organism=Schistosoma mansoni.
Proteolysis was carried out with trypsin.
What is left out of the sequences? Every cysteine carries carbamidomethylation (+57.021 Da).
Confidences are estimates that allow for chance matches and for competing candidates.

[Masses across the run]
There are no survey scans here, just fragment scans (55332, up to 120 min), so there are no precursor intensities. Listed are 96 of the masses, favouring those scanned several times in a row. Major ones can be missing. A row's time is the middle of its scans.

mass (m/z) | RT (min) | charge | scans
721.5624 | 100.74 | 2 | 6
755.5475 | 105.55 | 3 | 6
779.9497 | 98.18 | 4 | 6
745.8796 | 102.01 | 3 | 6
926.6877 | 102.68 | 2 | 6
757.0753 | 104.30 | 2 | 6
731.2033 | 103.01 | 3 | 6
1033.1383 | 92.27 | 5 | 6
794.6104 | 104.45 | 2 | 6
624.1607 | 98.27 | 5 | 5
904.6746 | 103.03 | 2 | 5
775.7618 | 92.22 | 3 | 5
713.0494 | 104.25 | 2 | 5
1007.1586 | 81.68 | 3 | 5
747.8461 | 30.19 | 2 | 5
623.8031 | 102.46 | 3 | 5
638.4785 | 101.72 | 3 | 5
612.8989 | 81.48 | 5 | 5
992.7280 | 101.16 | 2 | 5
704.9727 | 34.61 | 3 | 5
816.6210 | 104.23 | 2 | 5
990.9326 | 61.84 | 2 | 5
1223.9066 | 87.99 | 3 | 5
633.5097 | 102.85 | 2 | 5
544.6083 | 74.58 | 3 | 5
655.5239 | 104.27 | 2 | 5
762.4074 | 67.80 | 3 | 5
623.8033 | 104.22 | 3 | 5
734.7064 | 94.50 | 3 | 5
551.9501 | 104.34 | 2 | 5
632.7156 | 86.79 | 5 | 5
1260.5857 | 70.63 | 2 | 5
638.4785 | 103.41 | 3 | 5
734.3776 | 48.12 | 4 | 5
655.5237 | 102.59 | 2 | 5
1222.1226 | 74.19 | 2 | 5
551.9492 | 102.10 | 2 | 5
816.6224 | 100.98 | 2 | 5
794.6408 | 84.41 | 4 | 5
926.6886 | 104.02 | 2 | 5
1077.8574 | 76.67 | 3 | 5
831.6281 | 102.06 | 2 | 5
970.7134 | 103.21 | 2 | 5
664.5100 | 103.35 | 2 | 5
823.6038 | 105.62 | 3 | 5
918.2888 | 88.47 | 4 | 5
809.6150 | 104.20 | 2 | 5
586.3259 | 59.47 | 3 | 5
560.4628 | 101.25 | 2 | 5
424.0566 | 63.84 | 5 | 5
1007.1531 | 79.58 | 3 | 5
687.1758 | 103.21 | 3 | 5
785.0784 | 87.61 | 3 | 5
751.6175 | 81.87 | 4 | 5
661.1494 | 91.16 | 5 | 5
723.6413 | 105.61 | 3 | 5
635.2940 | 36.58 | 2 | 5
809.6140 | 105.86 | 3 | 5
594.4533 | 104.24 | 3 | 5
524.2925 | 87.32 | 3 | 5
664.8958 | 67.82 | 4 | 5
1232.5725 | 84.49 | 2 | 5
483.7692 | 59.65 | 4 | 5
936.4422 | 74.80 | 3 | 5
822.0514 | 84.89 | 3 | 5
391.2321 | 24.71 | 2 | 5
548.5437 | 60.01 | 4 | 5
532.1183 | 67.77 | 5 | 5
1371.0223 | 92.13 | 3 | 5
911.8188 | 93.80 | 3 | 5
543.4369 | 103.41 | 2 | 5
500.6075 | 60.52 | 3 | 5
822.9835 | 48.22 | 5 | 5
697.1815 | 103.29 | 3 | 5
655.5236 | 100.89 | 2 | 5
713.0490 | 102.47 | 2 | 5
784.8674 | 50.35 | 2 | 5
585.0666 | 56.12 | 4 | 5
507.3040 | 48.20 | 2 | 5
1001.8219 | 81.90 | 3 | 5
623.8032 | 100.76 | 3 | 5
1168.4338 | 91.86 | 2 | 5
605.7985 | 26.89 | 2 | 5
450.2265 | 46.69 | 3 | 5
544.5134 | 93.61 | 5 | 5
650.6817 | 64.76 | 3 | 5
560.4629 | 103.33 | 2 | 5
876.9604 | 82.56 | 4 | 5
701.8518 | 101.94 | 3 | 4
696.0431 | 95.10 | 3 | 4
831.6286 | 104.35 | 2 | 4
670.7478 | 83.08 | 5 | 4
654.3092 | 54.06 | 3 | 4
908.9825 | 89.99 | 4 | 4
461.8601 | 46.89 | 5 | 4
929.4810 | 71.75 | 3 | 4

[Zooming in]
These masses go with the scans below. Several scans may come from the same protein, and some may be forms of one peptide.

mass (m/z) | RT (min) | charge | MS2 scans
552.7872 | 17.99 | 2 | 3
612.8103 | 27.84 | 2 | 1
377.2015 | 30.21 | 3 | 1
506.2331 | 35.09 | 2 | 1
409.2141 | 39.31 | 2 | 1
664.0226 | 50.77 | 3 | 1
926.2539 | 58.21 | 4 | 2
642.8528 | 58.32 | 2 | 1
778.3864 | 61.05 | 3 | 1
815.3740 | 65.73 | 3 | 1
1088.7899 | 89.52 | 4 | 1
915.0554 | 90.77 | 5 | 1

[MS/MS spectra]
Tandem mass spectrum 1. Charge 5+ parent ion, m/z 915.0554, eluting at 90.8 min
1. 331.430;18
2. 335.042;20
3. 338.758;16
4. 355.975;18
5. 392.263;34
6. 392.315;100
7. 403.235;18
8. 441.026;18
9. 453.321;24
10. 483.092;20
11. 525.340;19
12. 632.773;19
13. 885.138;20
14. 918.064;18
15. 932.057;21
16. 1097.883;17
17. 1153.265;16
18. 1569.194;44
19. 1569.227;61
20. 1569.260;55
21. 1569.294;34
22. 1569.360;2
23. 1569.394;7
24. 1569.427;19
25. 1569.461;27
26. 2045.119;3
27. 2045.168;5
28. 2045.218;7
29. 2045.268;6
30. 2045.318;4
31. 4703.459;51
Peak assignments: -
Call: not identified

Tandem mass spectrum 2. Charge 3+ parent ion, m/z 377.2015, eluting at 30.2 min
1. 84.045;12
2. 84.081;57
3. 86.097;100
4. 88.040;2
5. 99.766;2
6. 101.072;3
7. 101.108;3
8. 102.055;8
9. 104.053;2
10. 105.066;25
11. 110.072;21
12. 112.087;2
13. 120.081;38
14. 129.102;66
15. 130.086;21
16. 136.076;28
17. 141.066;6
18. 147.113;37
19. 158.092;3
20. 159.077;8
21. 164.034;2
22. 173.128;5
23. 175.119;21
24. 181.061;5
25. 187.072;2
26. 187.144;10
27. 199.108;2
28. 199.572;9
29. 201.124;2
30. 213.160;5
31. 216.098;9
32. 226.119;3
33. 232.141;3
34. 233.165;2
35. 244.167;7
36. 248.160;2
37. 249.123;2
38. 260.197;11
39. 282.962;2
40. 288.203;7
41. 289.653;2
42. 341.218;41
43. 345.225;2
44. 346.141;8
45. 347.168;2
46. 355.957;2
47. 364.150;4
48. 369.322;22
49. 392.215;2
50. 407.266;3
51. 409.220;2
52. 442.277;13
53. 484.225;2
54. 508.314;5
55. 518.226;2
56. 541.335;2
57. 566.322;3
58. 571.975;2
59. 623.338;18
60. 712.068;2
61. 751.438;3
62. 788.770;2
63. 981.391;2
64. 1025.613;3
Peak assignments: imm(Q-NH3) 84.05 | imm(K-NH3) 84.08 | imm(L/I) 86.10 | imm(D) 88.04 | imm(Q) 101.07 | imm(K) 101.11 | imm(F) 120.08 | y1-H2O 129.10 | y1-NH3 130.09 | imm(Y) 136.08 | y1 147.11 | b2 216.10 | y2 260.20 | internal DTF-H2O 346.14 | internal DTF 364.15 | y3 407.27 | y4 508.31 | y5 623.34 | y6 751.44
Call: SQYKDTFLK, probability 99%

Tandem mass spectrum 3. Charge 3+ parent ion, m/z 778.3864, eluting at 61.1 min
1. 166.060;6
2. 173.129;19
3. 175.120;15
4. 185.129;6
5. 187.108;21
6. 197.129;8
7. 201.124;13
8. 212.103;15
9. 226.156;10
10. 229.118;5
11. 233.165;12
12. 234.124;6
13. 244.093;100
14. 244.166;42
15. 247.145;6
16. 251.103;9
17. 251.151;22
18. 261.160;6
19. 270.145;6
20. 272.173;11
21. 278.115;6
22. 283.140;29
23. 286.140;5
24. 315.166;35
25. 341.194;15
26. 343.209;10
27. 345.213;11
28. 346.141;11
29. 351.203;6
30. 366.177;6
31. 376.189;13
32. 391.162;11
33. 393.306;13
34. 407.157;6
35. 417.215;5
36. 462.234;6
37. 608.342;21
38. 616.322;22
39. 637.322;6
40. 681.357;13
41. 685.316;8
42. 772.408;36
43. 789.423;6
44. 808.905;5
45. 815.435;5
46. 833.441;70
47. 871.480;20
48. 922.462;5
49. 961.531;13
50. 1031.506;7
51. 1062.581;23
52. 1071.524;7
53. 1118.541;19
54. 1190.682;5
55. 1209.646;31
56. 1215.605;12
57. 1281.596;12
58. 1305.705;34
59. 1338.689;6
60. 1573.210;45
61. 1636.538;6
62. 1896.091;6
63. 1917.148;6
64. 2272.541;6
Peak assignments: y2-H2O 226.16 | y4-NH3(2+) 229.12 | b3 244.09 | y2 244.17 | y3 345.21 | internal FLD 376.19 | internal NEF 391.16 | internal YNE 407.16 | y5 637.32 | y7-H2O 815.44 | y7 833.44 | y15(2+) 922.46 | y8 961.53 | y9 1062.58 | y10 1209.65 | y11 1338.69
Call: AGDVFLDYNEFTKPVYETPK, probability 99%
Probable second peptide in the scan: PNAIGIDLGTTYSCVGVFQHGK/3 at m/z 778.72, with b2 212.10 | b3 283.14 | y3 341.19 | y5 616.32 | b7 681.36 | y7 772.41 | y8 871.48 | y9 1031.51 | y10 1118.54 | y11 1281.60

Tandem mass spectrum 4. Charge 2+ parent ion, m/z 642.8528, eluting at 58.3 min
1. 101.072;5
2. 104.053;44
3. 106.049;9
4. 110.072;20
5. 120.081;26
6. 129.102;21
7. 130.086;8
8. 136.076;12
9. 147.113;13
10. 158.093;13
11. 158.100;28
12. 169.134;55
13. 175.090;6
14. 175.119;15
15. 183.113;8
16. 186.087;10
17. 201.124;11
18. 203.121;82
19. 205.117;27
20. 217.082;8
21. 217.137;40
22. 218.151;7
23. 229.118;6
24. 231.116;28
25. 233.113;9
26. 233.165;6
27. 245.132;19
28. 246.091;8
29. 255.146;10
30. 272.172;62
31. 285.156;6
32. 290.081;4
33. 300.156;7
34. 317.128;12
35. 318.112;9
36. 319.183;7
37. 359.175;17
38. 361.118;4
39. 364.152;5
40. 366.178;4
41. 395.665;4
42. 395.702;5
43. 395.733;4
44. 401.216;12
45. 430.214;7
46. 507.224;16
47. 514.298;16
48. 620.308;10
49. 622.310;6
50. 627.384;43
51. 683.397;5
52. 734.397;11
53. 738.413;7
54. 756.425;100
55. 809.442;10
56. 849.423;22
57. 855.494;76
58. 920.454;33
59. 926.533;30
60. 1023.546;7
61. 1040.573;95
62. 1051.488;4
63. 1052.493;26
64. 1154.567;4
Peak assignments: imm(M) 104.05 | y1-NH3 158.09 | y1 175.12 | internal NA 186.09 | internal VE-CO 201.12 | a2 217.14 | internal VE 229.12 | b2 245.13 | internal MN 246.09 | y2-NH3 255.15 | y2 272.17 | internal NAV 285.16 | internal AVE 300.16 | internal MNA 317.13 | b3 359.18 | y3 401.22 | b4 430.21 | y4 514.30 | y5 627.38 | y6-H2O 738.41 | y6 756.43 | y7 855.49 | y8 926.53 | y9-NH3 1023.55 | y9 1040.57
Call: LMNAVELIEPR, probability 99%

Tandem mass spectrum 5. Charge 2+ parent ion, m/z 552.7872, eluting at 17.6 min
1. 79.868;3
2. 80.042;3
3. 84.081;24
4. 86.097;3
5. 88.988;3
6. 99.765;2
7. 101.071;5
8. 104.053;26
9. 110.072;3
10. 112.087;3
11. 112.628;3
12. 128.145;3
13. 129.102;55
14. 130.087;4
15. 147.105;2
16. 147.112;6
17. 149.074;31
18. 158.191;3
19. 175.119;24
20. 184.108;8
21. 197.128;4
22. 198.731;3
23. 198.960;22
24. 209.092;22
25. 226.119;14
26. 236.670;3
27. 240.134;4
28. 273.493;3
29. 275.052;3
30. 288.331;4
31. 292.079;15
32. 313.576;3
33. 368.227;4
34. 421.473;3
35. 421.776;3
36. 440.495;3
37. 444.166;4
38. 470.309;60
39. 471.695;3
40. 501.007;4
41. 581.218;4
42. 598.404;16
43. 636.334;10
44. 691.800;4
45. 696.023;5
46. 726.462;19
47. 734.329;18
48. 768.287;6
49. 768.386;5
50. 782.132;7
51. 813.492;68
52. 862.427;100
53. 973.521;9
Peak assignments: imm(K-NH3) 84.08 | imm(Q) 101.07 | imm(M) 104.05 | imm(R-NH3) 112.09 | y1 175.12 | b2 292.08 | y4 470.31 | y5 598.40 | y6 726.46 | y7 813.49 | y8 973.52
Call: MCSQKPVVR, probability 99%

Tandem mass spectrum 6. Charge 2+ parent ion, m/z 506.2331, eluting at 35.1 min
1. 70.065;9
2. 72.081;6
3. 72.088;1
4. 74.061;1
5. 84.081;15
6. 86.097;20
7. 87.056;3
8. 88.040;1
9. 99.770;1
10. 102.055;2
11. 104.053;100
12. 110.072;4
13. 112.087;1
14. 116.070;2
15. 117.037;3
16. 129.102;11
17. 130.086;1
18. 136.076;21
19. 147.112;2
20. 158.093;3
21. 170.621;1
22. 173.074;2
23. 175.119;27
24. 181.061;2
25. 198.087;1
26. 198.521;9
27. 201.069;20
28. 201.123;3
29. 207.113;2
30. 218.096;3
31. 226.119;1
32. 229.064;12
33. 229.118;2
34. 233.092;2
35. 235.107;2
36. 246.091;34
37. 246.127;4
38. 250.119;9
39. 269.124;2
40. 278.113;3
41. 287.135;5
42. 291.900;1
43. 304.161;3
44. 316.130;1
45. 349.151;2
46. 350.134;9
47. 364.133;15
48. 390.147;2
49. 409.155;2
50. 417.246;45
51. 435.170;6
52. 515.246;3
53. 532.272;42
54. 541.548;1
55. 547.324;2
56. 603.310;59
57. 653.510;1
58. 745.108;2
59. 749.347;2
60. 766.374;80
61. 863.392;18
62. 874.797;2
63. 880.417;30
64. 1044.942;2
Peak assignments: imm(L/I) 86.10 | imm(N) 87.06 | imm(D) 88.04 | imm(E) 102.06 | imm(M) 104.05 | imm(R-NH3) 112.09 | imm(Y) 136.08 | y1-NH3 158.09 | y1 175.12 | internal DI-CO 201.12 | internal YA-CO 207.11 | a2 218.10 | b2-NH3 229.06 | internal DI 229.12 | internal YA 235.11 | b2 246.09 | internal NY-CO 250.12 | internal NY 278.11 | y2-NH3 287.14 | y2 304.16 | internal NYA 349.15 | internal YAD 350.13 | b3 409.16 | y3 417.25 | y4-NH3 515.25 | y4 532.27 | y5 603.31 | y6-NH3 749.35 | y6 766.37 | y7-NH3 863.39 | y7 880.42
Call: MNYADIER, probability 99%

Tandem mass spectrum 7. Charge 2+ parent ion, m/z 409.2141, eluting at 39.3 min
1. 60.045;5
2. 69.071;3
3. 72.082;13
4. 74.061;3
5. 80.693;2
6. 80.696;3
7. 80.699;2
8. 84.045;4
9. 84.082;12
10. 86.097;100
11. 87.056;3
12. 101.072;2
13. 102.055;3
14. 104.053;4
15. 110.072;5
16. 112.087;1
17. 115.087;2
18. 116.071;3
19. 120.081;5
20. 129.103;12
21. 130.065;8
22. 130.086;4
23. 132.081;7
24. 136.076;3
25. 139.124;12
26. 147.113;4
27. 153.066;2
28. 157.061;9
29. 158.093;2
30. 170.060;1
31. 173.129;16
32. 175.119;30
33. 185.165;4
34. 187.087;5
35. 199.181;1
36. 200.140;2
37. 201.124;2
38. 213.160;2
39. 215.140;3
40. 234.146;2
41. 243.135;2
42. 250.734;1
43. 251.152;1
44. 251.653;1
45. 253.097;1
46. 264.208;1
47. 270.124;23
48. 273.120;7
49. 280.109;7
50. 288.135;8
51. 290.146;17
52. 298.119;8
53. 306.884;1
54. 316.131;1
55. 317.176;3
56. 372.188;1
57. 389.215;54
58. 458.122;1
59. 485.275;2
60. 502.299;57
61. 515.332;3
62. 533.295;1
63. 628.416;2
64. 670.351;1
Peak assignments: imm(E-H2O) 84.05 | imm(K-NH3) 84.08 | imm(L/I) 86.10 | imm(Q) 101.07 | imm(E) 102.06 | y1-H2O 129.10 | y1-NH3 130.09 | y1 147.11 | internal EI-CO 215.14 | internal EI 243.14 | y5(2+) 251.65 | a2 288.14 | b2-H2O 298.12 | b2 316.13 | y4-NH3 372.19 | y4 389.22 | y5-NH3 485.28 | y5 502.30
Call: WEIGQGK, probability 55% / other, probability 45%

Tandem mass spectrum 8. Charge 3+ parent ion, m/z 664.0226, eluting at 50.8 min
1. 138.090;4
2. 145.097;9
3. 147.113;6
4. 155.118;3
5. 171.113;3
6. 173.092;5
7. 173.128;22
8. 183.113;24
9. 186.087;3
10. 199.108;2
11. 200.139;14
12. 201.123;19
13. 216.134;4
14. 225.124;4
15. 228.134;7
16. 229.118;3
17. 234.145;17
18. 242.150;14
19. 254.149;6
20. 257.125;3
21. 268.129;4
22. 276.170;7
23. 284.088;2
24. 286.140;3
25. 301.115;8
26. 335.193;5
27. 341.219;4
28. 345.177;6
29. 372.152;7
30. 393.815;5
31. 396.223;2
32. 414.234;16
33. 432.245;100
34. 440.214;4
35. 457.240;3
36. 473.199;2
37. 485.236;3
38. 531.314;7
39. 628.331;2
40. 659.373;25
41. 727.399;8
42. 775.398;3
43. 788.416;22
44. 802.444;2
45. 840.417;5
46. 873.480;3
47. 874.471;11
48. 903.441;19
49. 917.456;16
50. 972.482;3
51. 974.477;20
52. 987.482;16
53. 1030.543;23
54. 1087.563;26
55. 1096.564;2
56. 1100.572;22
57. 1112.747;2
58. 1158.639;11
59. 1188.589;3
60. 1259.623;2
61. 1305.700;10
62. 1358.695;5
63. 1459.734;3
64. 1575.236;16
Peak assignments: internal TA-CO 145.10 | y1 147.11 | internal AV 171.11 | internal TA 173.09 | a2 173.13 | b2-H2O 183.11 | internal GQ 186.09 | internal PT 199.11 | b2 201.12 | y2-H2O 216.13 | internal GAV 228.13 | internal DI 229.12 | y2 234.15 | b3-H2O 254.15 | internal AGQ 257.13 | internal PTS-H2O 268.13 | internal FK 276.17 | internal PTS 286.14 | internal GQD 301.12 | y3 335.19 | internal AGQD 372.15 | y4-H2O 414.23 | y4 432.25 | b5-NH3 440.21 | b5 457.24 | y5 531.31 | y7 659.37 | y8 788.42 | y9 917.46 | y10 1030.54 | y11 1158.64 | y12 1305.70 | b14 1459.73
Call: VTAGQDIFKIEEGAVPTSK, probability 99%

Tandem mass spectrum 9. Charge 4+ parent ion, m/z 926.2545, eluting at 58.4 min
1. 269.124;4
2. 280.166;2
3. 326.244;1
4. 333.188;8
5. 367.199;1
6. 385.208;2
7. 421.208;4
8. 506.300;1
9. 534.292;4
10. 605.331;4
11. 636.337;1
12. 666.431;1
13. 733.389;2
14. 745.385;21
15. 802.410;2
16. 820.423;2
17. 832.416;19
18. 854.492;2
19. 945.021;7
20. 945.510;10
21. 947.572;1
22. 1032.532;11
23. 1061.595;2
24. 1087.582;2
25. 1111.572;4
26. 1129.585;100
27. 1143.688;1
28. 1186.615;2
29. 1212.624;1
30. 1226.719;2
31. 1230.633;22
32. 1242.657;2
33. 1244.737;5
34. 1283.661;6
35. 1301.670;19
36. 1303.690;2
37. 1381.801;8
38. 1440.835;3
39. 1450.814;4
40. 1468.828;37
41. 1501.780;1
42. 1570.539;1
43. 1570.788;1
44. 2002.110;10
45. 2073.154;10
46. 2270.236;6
Peak assignments: b3 326.24 | y3 333.19 | internal SPVT 385.21 | internal PPPE 421.21 | internal PPPEI 534.29 | internal PPPEIA 605.33 | internal PPEIAQ 636.34 | b6 666.43 | y7 745.39 | y8 832.42 | b18(2+) 945.02 | y9 945.51 | b9 947.57 | y10 1032.53 | y11-H2O 1111.57 | y11 1129.59 | b11 1143.69 | y12-H2O 1212.62 | b12-H2O 1226.72 | y12 1230.63 | b12 1244.74 | y13-H2O 1283.66 | y13 1301.67 | b13 1381.80 | a14 1440.84 | b14-H2O 1450.81 | b14 1468.83 | y15 1501.78 | b19 2002.11 | b20 2073.15 | b22-H2O 2270.24
Call: LLVSPRPPSPVTHSPPPEIAQSLATPSLSPSLDSAR, probability 99%

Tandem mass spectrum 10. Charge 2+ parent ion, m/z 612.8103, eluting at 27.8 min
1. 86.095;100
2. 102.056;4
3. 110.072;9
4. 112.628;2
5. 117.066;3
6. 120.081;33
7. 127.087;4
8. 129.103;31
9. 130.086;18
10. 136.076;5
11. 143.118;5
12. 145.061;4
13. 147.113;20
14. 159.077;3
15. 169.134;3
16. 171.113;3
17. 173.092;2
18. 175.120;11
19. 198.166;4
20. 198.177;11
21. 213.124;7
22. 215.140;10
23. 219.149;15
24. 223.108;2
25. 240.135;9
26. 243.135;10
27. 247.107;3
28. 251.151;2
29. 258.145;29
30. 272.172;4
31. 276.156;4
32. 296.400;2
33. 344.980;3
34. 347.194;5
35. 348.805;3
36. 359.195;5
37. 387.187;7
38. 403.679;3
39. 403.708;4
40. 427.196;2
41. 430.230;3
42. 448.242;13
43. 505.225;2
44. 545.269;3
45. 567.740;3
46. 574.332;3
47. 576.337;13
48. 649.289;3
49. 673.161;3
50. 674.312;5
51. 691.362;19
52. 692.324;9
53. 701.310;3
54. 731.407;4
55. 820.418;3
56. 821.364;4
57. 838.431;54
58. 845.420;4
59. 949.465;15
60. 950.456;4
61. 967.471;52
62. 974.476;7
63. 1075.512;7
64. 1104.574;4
Peak assignments: imm(L/I) 86.10 | imm(E) 102.06 | a2 117.07 | imm(F) 120.08 | y1-H2O 129.10 | y1-NH3 130.09 | internal GL-CO 143.12 | b2 145.06 | y1 147.11 | internal GL 171.11 | internal TA 173.09 | internal LE-CO 215.14 | b3-H2O 240.14 | internal LE 243.14 | b3 258.15 | y2 276.16 | y3 347.19 | a4 359.20 | b4 387.19 | y4-H2O 430.23 | y4 448.24 | y5 576.34 | b6 649.29 | y6 691.36 | y7-H2O 820.42 | y7 838.43 | b9 949.47 | y8-NH3 950.46 | y8 967.47
Call: SGLEFDKTAEK, probability 99%

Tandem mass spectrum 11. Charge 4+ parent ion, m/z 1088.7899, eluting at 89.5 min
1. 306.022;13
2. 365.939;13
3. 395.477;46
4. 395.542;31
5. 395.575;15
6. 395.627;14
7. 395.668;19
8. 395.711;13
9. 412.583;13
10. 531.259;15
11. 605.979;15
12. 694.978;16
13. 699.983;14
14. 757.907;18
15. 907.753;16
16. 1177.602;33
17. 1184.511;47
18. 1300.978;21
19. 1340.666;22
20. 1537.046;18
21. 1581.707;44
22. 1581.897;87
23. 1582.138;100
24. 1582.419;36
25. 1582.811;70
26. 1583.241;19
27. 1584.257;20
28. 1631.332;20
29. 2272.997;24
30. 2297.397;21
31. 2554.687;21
Peak assignments: -
Call: none found

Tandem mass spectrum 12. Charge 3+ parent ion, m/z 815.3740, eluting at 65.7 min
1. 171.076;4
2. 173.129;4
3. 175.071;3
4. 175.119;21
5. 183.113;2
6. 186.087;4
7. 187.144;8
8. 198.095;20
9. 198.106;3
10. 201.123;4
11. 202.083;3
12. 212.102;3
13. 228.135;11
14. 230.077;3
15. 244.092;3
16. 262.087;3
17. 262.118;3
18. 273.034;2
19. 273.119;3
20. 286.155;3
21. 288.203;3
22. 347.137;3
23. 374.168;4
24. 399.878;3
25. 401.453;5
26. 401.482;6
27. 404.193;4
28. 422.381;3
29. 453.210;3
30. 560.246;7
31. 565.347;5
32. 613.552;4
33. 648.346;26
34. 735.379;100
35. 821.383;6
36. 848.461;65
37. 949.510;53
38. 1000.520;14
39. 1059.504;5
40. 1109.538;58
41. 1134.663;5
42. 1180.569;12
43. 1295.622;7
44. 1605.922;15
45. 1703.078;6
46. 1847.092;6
Peak assignments: internal IS-CO 173.13 | internal SS 175.07 | y1 175.12 | internal IS-H2O 183.11 | internal NA 186.09 | internal IS 201.12 | internal SN 202.08 | b2 228.14 | internal ND 230.08 | internal CT 262.09 | internal SNA 273.12 | internal VW 286.16 | y2 288.20 | internal SCV 347.14 | internal TSNA 374.17 | y5 648.35 | y6 735.38 | y7 848.46 | y8 949.51 | y9 1109.54 | y10 1180.57
Call: INDSSCVWTSNACTISSSWLR, probability 90%

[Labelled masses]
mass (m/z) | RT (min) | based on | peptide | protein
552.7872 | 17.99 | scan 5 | MCSQKPVVR | Methionine--tRNA ligase, cytoplasmic (A0A3Q0KET6)
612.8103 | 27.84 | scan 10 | SGLEFDKTAEK | Putative geranylgeranyl pyrophosphate synthase (G4VP93)
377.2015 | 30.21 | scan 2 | SQYKDTFLK | Dihydrolipoyllysine-residue succinyltransferase component of 2-oxoglutarate dehydrogenase complex, mitochondrial (A0A3Q0KJW2)
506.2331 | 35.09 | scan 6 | MNYADIER | Dihydrolipoyllysine-residue succinyltransferase component of 2-oxoglutarate dehydrogenase complex, mitochondrial (A0A3Q0KJW2)
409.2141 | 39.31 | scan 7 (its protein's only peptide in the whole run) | WEIGQGK (uncertain) | Putative neurotrimin (HNT) (A0A3Q0KLA3), if the peptide is right (rests on one peptide)
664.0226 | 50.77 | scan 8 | VTAGQDIFKIEEGAVPTSK | Dihydrolipoyllysine-residue succinyltransferase component of 2-oxoglutarate dehydrogenase complex, mitochondrial (A0A3Q0KJW2)
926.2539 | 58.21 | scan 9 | LLVSPRPPSPVTHSPPPEIAQSLATPSLSPSLDSAR | Dihydrolipoyllysine-residue succinyltransferase component of 2-oxoglutarate dehydrogenase complex, mitochondrial (A0A3Q0KJW2)
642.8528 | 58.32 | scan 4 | LMNAVELIEPR | Methionine--tRNA ligase, cytoplasmic (A0A3Q0KET6)
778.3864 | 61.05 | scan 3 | AGDVFLDYNEFTKPVYETPK | Methionine--tRNA ligase, cytoplasmic (A0A3Q0KET6)
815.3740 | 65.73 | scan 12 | INDSSCVWTSNACTISSSWLR | Methionine--tRNA ligase, cytoplasmic (A0A3Q0KET6)
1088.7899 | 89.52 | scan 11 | unknown | -
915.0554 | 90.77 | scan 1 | unknown | -

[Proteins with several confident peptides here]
- Scans 2, 6, 8 and 9: 4 peptides of Dihydrolipoyllysine-residue succinyltransferase component of 2-oxoglutarate dehydrogenase complex, mitochondrial (A0A3Q0KJW2). These scans cover residues 122-140, 158-193, 237-245 and 309-316 of its 424 residues.
- Scans 3, 4, 5 and 12: 4 peptides of Methionine--tRNA ligase, cytoplasmic (A0A3Q0KET6). These scans cover residues 20-39, 209-219, 222-230 and 254-274 of its 627 residues.